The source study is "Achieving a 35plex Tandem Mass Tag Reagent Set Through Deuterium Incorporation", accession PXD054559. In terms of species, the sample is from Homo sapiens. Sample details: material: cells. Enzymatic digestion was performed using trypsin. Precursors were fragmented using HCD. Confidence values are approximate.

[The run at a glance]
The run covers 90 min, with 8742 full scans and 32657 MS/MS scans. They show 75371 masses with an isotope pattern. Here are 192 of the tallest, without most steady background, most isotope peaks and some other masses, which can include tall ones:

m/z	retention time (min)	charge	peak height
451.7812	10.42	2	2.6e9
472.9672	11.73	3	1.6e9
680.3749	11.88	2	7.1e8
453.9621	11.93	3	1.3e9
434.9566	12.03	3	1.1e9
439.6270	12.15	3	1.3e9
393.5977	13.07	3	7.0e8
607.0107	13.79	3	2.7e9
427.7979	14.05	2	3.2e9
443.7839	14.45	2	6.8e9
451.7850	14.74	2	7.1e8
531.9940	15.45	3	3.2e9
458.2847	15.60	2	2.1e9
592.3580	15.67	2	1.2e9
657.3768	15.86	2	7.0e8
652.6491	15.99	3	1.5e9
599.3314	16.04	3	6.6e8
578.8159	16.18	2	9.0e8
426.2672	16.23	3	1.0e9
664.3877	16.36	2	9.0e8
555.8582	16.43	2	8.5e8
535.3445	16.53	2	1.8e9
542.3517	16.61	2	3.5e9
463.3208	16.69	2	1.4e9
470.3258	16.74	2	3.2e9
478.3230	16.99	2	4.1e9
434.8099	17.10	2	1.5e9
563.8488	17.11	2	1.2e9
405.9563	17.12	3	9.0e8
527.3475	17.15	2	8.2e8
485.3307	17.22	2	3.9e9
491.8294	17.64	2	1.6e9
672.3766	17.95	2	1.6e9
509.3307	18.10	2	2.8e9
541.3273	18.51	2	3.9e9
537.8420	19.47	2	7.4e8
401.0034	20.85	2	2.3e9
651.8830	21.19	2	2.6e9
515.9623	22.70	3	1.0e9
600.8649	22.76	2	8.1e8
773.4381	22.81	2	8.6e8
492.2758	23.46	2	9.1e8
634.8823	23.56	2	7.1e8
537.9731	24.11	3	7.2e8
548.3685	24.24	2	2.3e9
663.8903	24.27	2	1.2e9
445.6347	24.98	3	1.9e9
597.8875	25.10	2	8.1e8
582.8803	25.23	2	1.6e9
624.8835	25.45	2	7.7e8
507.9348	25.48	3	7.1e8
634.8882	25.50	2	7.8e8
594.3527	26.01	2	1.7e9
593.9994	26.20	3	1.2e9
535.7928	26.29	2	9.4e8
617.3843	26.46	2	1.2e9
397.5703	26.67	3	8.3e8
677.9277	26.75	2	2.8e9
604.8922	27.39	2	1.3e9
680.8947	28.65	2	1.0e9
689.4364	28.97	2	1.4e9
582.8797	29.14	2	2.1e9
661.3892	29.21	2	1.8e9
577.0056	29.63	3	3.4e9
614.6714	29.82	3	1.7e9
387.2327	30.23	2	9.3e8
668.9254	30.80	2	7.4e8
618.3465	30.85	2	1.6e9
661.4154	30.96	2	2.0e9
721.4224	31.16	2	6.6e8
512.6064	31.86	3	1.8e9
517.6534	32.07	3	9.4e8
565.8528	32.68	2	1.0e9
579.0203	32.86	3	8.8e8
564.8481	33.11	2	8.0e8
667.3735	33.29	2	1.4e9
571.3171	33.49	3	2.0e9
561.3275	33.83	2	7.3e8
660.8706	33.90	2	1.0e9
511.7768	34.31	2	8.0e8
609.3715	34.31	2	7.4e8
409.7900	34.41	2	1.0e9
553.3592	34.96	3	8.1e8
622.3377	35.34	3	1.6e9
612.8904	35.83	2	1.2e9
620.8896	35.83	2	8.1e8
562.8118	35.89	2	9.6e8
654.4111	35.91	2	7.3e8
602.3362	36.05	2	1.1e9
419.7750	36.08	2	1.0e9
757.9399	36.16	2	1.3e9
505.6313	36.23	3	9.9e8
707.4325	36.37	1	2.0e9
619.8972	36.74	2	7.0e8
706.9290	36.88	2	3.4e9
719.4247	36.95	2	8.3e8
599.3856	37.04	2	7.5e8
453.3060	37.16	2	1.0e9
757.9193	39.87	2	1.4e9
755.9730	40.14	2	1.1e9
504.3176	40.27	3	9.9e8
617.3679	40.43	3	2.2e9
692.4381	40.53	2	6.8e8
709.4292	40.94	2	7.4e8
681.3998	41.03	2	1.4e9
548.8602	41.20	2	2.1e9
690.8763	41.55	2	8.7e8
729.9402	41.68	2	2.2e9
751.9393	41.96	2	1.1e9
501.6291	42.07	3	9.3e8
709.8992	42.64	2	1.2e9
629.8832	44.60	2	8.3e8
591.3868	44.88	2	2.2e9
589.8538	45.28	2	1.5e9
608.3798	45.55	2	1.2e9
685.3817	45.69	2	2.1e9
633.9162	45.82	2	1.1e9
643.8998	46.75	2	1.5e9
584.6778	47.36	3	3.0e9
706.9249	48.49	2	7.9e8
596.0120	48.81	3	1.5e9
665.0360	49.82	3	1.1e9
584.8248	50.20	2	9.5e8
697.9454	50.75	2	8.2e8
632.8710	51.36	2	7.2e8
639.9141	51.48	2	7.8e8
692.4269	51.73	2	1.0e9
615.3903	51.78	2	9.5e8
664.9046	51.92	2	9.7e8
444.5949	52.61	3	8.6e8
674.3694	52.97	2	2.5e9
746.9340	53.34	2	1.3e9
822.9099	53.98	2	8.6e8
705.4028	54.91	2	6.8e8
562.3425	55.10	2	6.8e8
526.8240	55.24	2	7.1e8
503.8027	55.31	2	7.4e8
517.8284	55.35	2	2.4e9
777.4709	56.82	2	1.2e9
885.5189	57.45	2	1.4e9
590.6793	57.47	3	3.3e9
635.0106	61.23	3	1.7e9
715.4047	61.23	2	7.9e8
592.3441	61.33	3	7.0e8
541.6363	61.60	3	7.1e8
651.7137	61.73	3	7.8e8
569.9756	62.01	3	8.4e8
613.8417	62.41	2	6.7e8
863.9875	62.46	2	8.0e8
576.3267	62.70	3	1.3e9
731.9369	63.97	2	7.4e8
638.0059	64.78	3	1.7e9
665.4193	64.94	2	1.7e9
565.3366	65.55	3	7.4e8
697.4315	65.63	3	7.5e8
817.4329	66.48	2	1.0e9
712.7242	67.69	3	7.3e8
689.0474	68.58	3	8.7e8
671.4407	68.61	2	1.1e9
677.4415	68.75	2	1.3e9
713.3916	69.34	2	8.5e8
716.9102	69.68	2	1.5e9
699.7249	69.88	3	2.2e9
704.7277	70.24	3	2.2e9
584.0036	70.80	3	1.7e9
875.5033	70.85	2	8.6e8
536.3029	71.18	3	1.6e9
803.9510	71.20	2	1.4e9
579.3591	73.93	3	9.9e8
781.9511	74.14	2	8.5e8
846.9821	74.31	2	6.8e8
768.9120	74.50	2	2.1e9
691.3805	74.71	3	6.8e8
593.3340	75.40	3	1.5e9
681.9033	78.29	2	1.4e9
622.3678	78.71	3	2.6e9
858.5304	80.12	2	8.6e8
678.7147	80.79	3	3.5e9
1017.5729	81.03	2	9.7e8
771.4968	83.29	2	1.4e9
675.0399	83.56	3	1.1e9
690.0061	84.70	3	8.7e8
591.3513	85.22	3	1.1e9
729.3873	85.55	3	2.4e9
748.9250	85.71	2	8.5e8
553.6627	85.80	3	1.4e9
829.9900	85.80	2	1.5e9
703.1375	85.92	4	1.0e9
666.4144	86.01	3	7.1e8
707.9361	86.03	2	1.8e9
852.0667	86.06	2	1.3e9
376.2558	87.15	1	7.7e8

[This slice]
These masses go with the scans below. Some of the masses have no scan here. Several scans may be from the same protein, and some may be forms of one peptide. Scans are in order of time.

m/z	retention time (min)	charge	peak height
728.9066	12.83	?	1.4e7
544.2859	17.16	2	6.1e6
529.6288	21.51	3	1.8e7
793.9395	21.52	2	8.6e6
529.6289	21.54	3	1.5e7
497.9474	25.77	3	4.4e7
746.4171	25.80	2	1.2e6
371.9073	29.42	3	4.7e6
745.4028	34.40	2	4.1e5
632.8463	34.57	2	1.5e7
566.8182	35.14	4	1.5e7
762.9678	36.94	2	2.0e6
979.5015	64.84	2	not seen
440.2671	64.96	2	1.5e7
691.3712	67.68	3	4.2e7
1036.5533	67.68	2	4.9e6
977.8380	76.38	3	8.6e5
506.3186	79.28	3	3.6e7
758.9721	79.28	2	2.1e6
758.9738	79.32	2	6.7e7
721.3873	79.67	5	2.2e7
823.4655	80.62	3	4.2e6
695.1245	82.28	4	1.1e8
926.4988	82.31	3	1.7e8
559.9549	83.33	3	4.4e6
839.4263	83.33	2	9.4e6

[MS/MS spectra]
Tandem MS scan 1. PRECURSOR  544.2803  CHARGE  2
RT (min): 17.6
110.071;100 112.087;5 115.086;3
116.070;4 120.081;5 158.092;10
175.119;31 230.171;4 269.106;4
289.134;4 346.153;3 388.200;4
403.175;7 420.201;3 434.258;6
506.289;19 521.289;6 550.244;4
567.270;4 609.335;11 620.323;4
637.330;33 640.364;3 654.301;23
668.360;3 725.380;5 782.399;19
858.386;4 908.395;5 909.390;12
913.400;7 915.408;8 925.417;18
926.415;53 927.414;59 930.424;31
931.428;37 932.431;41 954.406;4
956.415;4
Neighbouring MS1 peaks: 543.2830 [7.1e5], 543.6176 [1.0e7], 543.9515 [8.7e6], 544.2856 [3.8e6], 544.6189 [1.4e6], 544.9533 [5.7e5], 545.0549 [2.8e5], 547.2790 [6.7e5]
Matches:
  (tmtpro)-ESFGGMR | secure
Peak annotations: 112.087: Imm-R-NH3 | 120.081: Imm-F | 158.092: y1-NH3+ | 175.119: y1+ | 289.134: y2-NH3+ | 346.153: y3-NH3+ | 403.175: y4-NH3+ | 420.201: y4+ | 434.258: b1+ | 521.289: b2+ | 550.244: y5-NH3+ | 567.270: y5+ | 640.364: a3+ | 654.301: y6+ | 668.360: b3+ | 725.380: b4+ | 782.399: b5+

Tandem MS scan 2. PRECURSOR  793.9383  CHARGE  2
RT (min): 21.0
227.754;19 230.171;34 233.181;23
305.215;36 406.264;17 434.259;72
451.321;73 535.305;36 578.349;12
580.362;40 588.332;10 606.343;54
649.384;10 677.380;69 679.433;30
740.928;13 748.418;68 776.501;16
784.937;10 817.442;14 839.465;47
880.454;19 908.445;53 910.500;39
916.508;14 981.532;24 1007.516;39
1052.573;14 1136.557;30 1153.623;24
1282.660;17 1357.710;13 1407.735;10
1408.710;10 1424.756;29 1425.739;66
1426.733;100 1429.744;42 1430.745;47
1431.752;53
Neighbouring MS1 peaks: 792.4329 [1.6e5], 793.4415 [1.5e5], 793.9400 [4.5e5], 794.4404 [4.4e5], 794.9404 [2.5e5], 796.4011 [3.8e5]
Matches:
  (tmtpro)-ETAAAC(cam)VEK(tmtpro) | secure
Peak annotations: 305.215: intact tag | 406.264: a1+ | 434.259: b1+ | 451.321: y1+ | 535.305: b2+ | 578.349: a3+ | 580.362: y2+ | 588.332: b3-H2O+ | 606.343: b3+ | 649.384: a4+ | 677.380: b4+ | 679.433: y3+ | 748.418: b5+ | 784.937: precursor-H2O++ | 839.465: y4+ | 880.454: a6+ | 908.445: b6+ | 910.500: y5+ | 981.532: y6+ | 1007.516: b7+ | 1052.573: y7+ | 1136.557: b8+ | 1153.623: y8+

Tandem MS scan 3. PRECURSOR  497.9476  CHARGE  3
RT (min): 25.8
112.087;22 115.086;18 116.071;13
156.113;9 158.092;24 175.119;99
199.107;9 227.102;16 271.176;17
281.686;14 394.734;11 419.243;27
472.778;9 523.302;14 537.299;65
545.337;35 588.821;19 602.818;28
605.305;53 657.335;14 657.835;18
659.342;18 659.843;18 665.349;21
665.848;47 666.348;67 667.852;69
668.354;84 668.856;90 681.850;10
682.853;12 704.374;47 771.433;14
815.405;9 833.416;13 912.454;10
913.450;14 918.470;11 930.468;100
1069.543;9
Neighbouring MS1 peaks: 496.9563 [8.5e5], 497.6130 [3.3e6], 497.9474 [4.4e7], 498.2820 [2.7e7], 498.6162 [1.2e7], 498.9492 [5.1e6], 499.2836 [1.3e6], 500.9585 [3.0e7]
Matches:
  (tmtpro)-TRPEVGEMLR | secure
Peak annotations: 112.087: Imm-R-NH3 | 158.092: y1-NH3+ | 175.119: y1+ | 199.107: int(PE-CO) | 227.102: int(PE) | 271.176: y2-NH3+ | 281.686: b2++ | 394.734: b4++ | 419.243: y3+ | 472.778: b6++ | 537.299: b7++ | 545.337: b2-NH3+ | 602.818: b8++ | 605.305: y5+ | 704.374: y6+ | 771.433: b4-NH3+ | 815.405: y7-H2O+ | 833.416: y7+ | 912.454: y8-H2O+ | 913.450: y8-NH3+ | 930.468: y8+ | 1069.543: y9-NH3+

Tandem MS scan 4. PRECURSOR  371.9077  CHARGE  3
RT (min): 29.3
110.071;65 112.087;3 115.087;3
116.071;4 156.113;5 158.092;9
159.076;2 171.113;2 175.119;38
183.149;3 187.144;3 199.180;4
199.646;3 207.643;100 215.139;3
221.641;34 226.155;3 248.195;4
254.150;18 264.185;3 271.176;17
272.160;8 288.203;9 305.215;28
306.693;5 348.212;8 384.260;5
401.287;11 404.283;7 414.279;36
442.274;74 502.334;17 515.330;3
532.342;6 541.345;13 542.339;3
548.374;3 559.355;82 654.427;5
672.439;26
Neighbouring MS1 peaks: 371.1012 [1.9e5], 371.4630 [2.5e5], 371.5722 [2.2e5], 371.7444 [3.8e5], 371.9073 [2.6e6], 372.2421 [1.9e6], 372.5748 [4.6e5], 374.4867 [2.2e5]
Matches:
  (tmtpro)-HLGTLLR | secure
Peak annotations: 110.071: Imm-H | 112.087: Imm-R-NH3 | 158.092: y1-NH3+ | 159.076: int(GT) | 171.113: int(LG) | 175.119: y1+ | 187.144: int(TL-CO) | 215.139: int(TL) | 221.641: b1++ | 254.150: int(LGT-H2O) | 271.176: y2-NH3+ | 272.160: int(LGT) | 288.203: y2+ | 305.215: intact tag | 306.693: b3++ | 348.212: b4-H2O++ | 384.260: y3-NH3+ | 401.287: y3+ | 414.279: a1+ | 442.274: b1+ | 502.334: y4+ | 541.345: y5-H2O+ | 559.355: y5+ | 654.427: y6-H2O+ | 672.439: y6+

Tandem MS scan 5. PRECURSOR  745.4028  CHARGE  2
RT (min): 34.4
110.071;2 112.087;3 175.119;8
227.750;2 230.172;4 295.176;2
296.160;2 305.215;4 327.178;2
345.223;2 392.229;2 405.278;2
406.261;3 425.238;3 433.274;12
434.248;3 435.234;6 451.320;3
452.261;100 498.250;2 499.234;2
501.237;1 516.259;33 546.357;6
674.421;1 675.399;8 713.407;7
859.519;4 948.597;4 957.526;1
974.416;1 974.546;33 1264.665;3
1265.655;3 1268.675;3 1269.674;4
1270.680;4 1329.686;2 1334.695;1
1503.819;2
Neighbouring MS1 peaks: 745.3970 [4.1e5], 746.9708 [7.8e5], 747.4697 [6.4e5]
Matches:
  (tmtpro)-QIEALDPPM(ox)R | secure
Peak annotations: 112.087: Imm-R-NH3 | 175.119: y1+ | 305.215: intact tag | 405.278: a1+ | 433.274: b1+ | 452.261: y4-CH4SO+ | 498.250: y4-H2O+ | 499.234: y4-NH3+ | 516.259: y4+ | 546.357: b2+ | 675.399: b3+ | 713.407: precursor-CH4SO++ | 859.519: b5+ | 957.526: b6-NH3+ | 974.546: b6+

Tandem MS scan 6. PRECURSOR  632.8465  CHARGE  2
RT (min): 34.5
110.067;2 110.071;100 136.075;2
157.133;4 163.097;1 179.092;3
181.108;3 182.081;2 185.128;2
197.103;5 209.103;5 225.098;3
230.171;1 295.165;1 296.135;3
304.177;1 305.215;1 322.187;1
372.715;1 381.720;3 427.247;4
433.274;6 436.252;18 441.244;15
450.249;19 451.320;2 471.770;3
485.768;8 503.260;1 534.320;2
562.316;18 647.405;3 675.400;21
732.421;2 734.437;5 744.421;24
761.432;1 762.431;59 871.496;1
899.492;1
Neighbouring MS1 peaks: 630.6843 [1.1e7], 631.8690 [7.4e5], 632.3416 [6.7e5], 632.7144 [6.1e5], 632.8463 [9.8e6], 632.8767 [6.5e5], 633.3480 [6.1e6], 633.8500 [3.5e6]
Matches:
  (tmtpro)-QELSHALY | secure
Peak annotations: 110.071: Imm-H | 136.075: Imm-Y | 157.133: int(AL-CO) | 181.108: int(HA-CO) | 182.081: y1+ | 185.128: int(AL) | 197.103: int(SH-CO) | 209.103: int(HA) | 225.098: int(SH) | 295.165: y2+ | 296.135: int(SHA) | 305.215: intact tag | 322.187: int(HAL) | 433.274: b1+ | 441.244: b5-H2O++ | 450.249: b5++ | 485.768: b6++ | 503.260: y4+ | 534.320: a2+ | 562.316: b2+ | 647.405: a3+ | 675.400: b3+ | 734.437: a4+ | 744.421: b4-H2O+ | 762.431: b4+ | 871.496: a5+ | 899.492: b5+

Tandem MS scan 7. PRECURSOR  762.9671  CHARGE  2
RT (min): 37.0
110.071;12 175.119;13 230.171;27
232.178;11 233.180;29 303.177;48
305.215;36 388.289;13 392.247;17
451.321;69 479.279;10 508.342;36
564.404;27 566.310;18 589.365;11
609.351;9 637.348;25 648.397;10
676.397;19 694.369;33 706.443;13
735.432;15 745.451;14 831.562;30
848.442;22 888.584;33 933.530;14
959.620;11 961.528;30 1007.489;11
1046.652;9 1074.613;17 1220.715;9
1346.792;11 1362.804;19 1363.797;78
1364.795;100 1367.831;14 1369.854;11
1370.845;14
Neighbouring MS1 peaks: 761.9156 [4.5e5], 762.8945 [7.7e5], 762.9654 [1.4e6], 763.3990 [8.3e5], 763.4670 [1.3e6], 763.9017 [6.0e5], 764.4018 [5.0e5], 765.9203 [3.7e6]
Matches:
  (tmtpro)-SSSAPLGLGK(tmtpro) | secure
Peak annotations: 305.215: intact tag | 392.247: b1+ | 451.321: y1+ | 479.279: b2+ | 508.342: y2+ | 566.310: b3+ | 609.351: a4+ | 637.348: b4+ | 888.584: y6+ | 959.620: y7+ | 1046.652: y8+ | 1074.613: b9+

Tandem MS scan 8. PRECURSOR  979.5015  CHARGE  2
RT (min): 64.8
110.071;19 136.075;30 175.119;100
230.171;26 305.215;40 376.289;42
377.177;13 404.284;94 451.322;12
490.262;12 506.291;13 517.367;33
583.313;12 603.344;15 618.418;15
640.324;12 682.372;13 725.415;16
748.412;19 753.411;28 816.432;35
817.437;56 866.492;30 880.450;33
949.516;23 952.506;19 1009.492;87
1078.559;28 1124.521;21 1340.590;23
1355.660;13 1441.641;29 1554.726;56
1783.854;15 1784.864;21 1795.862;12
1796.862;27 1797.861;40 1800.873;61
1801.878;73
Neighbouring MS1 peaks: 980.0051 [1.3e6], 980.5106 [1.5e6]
Matches:
  (tmtpro)-VLTSEDEYNLLSDR | secure
Peak annotations: 136.075: Imm-Y | 175.119: y1+ | 305.215: intact tag | 376.289: a1+ | 377.177: y3+ | 404.284: b1+ | 490.262: y4+ | 517.367: b2+ | 603.344: y5+ | 618.418: b3+ | 880.450: y7+ | 949.516: b6+ | 1009.492: y8+ | 1078.559: b7+ | 1124.521: y9+ | 1340.590: y11+ | 1355.660: b9+ | 1441.641: y12+ | 1554.726: y13+

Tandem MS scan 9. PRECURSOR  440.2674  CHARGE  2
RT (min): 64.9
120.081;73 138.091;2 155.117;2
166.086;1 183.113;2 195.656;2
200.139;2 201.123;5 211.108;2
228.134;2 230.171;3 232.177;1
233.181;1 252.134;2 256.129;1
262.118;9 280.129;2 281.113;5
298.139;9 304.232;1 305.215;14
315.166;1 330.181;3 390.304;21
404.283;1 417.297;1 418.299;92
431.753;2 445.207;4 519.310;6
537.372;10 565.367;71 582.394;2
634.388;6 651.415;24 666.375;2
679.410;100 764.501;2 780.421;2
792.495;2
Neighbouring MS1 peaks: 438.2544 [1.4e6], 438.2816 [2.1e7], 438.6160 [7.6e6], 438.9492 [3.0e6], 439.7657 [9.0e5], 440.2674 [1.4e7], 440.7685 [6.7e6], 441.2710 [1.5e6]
Matches: unknown

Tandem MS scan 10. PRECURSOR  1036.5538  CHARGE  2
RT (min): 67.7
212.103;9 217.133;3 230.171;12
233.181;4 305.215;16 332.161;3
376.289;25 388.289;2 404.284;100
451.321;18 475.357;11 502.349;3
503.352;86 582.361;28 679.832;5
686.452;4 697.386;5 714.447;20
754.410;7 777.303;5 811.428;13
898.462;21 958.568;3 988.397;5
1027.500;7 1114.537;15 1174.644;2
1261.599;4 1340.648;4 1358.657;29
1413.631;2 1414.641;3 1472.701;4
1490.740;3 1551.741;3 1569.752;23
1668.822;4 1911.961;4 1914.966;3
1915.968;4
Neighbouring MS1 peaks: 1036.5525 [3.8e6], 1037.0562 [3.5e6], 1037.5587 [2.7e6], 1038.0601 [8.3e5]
Matches:
  (tmtpro)-VVPNPFSESGGDMK(tmtpro) | secure
Peak annotations: 212.103: int(PN) | 305.215: intact tag | 332.161: int(PFS) | 376.289: a1+ | 404.284: b1+ | 451.321: y1+ | 475.357: a2+ | 503.352: b2+ | 582.361: y2+ | 679.832: y10++ | 686.452: a4+ | 697.386: y3+ | 714.447: b4+ | 754.410: y4+ | 811.428: y5+ | 898.462: y6+ | 958.568: b6+ | 1027.500: y7+ | 1114.537: y8+ | 1174.644: b8+ | 1261.599: y9+ | 1340.648: y10-H2O+ | 1358.657: y10+ | 1472.701: y11+ | 1490.740: b12+ | 1551.741: y12-H2O+ | 1569.752: y12+ | 1668.822: y13+

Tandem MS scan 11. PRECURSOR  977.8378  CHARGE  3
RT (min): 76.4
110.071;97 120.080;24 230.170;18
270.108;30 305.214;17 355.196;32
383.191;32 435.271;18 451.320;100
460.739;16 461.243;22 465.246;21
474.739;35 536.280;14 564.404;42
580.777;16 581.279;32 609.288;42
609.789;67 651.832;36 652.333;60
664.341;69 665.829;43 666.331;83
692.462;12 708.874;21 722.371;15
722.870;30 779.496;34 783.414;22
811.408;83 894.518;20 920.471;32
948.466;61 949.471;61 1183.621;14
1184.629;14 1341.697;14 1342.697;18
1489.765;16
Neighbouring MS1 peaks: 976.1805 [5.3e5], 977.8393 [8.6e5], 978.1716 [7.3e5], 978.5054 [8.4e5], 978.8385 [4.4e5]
Matches:
  (tmtpro)-C(cam)AQFHPDGLIFGTGTMDSQIK(tmtpro) | secure
Peak annotations: 110.071: Imm-H | 120.080: Imm-F | 270.108: int(PDG) | 305.214: intact tag | 383.191: int(PDGL) | 451.320: y1+ | 465.246: b1+ | 474.739: b5++ | 536.280: b2+ | 564.404: y2+ | 580.777: b7++ | 609.288: b8++ | 664.341: b3+ | 665.829: b9++ | 692.462: y3+ | 722.371: b10++ | 779.496: y4+ | 783.414: a4+ | 811.408: b4+ | 894.518: y5+ | 920.471: a5+ | 948.466: b5+ | 949.471: b5+ 13C | 1183.621: y8+ | 1184.629: y8+ 13C | 1341.697: y10+ | 1342.697: y10+ 13C

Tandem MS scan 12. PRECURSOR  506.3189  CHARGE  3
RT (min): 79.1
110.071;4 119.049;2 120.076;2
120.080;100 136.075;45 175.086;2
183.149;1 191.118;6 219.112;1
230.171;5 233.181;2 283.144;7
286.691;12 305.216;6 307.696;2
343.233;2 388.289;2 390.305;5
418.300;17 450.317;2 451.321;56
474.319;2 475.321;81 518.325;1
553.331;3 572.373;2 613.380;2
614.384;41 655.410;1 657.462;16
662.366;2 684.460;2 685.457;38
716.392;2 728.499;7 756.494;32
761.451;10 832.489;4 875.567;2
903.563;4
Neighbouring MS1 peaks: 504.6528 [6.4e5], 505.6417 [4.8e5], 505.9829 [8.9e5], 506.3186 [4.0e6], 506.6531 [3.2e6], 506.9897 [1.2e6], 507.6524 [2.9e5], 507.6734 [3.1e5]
Matches:
  (tmtpro)-LGPLAFYK(tmtpro) | secure
Peak annotations: 120.080: Imm-F | 136.075: Imm-Y | 191.118: int(AF-CO) | 219.112: int(AF) | 305.216: intact tag | 307.696: y2++ | 390.305: a1+ | 418.300: b1+ | 451.321: y1+ | 475.321: b2+ | 572.373: b3+ | 614.384: y2+ | 657.462: a4+ | 685.457: b4+ | 728.499: a5+ | 756.494: b5+ | 761.451: y3+ | 832.489: y4+ | 875.567: a6+ | 903.563: b6+

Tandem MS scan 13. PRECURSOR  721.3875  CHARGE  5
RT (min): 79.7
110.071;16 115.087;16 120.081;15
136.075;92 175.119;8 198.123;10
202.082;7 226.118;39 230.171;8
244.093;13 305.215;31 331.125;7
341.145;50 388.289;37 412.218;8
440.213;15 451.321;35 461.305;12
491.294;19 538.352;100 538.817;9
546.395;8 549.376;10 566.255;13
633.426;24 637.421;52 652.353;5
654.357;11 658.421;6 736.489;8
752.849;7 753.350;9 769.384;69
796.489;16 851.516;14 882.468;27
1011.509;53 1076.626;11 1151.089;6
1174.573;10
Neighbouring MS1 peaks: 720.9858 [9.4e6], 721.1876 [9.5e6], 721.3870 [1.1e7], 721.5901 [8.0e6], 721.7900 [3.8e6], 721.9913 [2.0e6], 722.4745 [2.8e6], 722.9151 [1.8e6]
Matches:
  (tmtpro)-WYDLEYSNEYSLK(tmtpro)PQPQDVVSK(tmtpro) at M+2 | probable
Peak annotations: 136.075: Imm-Y | 198.123: int(PQ-CO) | 202.082: int(SN) | 226.118: int(PQ) | 244.093: int(NE) | 305.215: intact tag | 331.125: int(SNE) | 341.145: int(PQD) | 440.213: int(PQDV) | 451.321: y1+ | 491.294: b1+ | 538.352: y2+ | 538.817: y7++ | 546.395: int(LK(tmtpro)) | 566.255: int(PQPQD) | 633.426: int(SLK(tmtpro)) | 637.421: y3+ | 654.357: b2+ | 658.421: int(K(tmtpro)PQ) | 736.489: y4+ | 769.384: b3+ | 796.489: int(YSLK(tmtpro)) | 851.516: y5+ | 882.468: b4+ | 1011.509: b5+ | 1076.626: y7+ | 1174.573: b6+

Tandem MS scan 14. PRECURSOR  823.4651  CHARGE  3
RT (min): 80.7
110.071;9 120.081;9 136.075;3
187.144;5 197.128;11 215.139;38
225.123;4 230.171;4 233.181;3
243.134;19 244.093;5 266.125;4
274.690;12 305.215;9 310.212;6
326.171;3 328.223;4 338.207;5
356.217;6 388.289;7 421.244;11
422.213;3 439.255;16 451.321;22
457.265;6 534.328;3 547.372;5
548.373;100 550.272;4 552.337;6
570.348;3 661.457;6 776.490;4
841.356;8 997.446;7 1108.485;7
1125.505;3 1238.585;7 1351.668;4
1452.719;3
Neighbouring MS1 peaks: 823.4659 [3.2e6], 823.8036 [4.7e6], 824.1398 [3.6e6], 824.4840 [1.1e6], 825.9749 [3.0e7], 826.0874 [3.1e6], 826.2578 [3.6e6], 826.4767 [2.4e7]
Matches:
  EILTLLQGVHQGAGFQDIPK(tmtpro) | probable
Peak annotations: 110.071: Imm-H | 120.081: Imm-F | 215.139: a2+ | 225.123: b2-H2O+ | 243.134: b2+ | 244.093: int(QD) | 266.125: int(HQ) | 274.690: y2++ | 305.215: intact tag | 326.171: int(DIP) | 328.223: a3+ | 338.207: b3-H2O+ | 356.217: b3+ | 422.213: int(QGVH) | 439.255: b4-H2O+ | 451.321: y1+ | 457.265: b4+ | 548.373: y2+ | 552.337: b5-H2O+ | 570.348: b5+ | 661.457: y3+ | 776.490: y4+

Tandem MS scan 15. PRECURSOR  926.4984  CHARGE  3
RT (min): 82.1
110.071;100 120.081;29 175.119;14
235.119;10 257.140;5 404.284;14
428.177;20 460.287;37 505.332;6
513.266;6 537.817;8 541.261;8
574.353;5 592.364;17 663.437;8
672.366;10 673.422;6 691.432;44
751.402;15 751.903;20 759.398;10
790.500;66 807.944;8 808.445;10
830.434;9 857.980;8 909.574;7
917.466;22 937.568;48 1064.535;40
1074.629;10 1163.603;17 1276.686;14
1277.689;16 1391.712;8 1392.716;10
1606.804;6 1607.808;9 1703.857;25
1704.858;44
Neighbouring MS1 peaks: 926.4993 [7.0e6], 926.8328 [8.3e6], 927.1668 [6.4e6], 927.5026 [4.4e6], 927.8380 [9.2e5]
Matches:
  (tmtpro)-VTSVVFHPSQDLVFSASPDATIR | secure
Peak annotations: 110.071: Imm-H | 120.081: Imm-F | 175.119: y1+ | 235.119: int(HP) | 404.284: b1+ | 428.177: int(PSQD) | 460.287: y4+ | 505.332: b2+ | 537.817: b7++ | 541.261: int(PSQDL) | 574.353: b3-H2O+ | 592.364: b3+ | 663.437: a4+ | 672.366: y6+ | 673.422: b4-H2O+ | 691.432: b4+ | 751.402: b11++ | 751.903: b11++ 13C | 759.398: y7+ | 790.500: b5+ | 807.944: b12++ | 808.445: b12++ 13C | 830.434: y8+ | 909.574: a6+ | 917.466: y9+ | 937.568: b6+ | 1064.535: y10+ | 1074.629: b7+ | 1163.603: y11+ | 1276.686: y12+ | 1277.689: y12+ 13C | 1391.712: y13+ | 1392.716: y13+ 13C | 1606.804: y15+ | 1607.808: y15+ 13C | 1703.857: y16+ | 1704.858: y16+ 13C

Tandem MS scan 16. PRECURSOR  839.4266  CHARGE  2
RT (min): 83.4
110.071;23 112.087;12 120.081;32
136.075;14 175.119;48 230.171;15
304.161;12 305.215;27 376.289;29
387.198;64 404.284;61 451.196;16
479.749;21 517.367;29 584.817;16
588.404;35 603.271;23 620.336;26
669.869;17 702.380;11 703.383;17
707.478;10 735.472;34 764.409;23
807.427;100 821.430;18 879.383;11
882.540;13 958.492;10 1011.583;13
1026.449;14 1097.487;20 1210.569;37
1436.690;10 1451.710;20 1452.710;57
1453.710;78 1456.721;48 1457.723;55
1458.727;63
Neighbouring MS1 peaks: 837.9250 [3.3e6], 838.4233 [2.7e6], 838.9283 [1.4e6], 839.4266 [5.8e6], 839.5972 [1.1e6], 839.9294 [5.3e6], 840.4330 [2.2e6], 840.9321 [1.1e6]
Matches:
  (tmtpro)-VLAFFETDM(ox)ER | secure
Peak annotations: 112.087: Imm-R-NH3 | 120.081: Imm-F | 175.119: y1+ | 304.161: y2+ | 305.215: intact tag | 376.289: a1+ | 387.198: y3-CH4SO+ | 404.284: b1+ | 451.196: y3+ | 517.367: b2+ | 588.404: b3+ | 603.271: y5-CH4SO+ | 707.478: a4+ | 735.472: b4+ | 807.427: precursor-CH4SO++ | 879.383: y7-CH4SO+ | 882.540: b5+ | 1011.583: b6+ | 1026.449: y8-CH4SO+ | 1097.487: y9-CH4SO+ | 1210.569: y10-CH4SO+

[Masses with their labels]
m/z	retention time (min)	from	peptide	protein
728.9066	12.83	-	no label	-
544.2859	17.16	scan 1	(tmtpro)-ESFGGMR	CPSF1
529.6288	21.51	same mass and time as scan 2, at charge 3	(tmtpro)-ETAAAC(cam)VEK(tmtpro)	TSN
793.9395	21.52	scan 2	(tmtpro)-ETAAAC(cam)VEK(tmtpro)	TSN
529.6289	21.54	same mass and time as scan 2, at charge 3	(tmtpro)-ETAAAC(cam)VEK(tmtpro)	TSN
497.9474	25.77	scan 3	(tmtpro)-TRPEVGEMLR	RIC8A
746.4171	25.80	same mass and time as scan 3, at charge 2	(tmtpro)-TRPEVGEMLR	RIC8A
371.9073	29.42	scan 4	(tmtpro)-HLGTLLR	RIC8A
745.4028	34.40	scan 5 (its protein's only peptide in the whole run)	(tmtpro)-QIEALDPPM(ox)R	TRAFD1 (rests on one peptide)
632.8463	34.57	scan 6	(tmtpro)-QELSHALY	PRPF19
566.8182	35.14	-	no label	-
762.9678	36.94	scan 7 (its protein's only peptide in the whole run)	(tmtpro)-SSSAPLGLGK(tmtpro)	FBRSL1 (rests on one peptide)
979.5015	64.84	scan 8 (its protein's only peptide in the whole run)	(tmtpro)-VLTSEDEYNLLSDR	NIBAN1 (rests on one peptide)
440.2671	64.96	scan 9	no label	-
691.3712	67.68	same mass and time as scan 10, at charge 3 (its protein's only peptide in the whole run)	(tmtpro)-VVPNPFSESGGDMK(tmtpro)	LIG3 (rests on one peptide)
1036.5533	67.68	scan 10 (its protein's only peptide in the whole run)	(tmtpro)-VVPNPFSESGGDMK(tmtpro)	LIG3 (rests on one peptide)
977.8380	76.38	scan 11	(tmtpro)-C(cam)AQFHPDGLIFGTGTMDSQIK(tmtpro)	PRPF19
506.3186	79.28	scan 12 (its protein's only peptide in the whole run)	(tmtpro)-LGPLAFYK(tmtpro)	SLC25A10 (rests on one peptide)
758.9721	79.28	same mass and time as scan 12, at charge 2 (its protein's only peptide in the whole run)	(tmtpro)-LGPLAFYK(tmtpro)	SLC25A10 (rests on one peptide)
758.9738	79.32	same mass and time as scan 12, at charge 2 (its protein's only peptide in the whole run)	(tmtpro)-LGPLAFYK(tmtpro)	SLC25A10 (rests on one peptide)
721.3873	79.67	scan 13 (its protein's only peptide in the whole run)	(tmtpro)-WYDLEYSNEYSLK(tmtpro)PQPQDVVSK(tmtpro) at M+2	CEBPZ (rests on one peptide)
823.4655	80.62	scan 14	EILTLLQGVHQGAGFQDIPK(tmtpro)	TSN
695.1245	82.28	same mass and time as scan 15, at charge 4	(tmtpro)-VTSVVFHPSQDLVFSASPDATIR	PRPF19
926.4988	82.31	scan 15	(tmtpro)-VTSVVFHPSQDLVFSASPDATIR	PRPF19
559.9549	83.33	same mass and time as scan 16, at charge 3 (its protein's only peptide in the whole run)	(tmtpro)-VLAFFETDM(ox)ER	KIFBP (rests on one peptide)
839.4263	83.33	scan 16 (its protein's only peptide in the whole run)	(tmtpro)-VLAFFETDM(ox)ER	KIFBP (rests on one peptide)

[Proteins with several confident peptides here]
- Scans 2 and 14: 2 peptides of Translin (TSN, Q15631). These scans cover residues 37-56 and 220-228 of its 228 residues.
- Scans 3 and 4: 2 peptides of Chaperone Ric-8A (RIC8A, Q9NPQ8). These scans cover residues 250-256 and 365-374 of its 531 residues.
- Scans 6, 11 and 15: 3 peptides of Pre-mRNA-processing factor 19 (PRPF19, Q9UMS4). These scans cover residues 101-108, 267-289 and 355-375 of its 504 residues.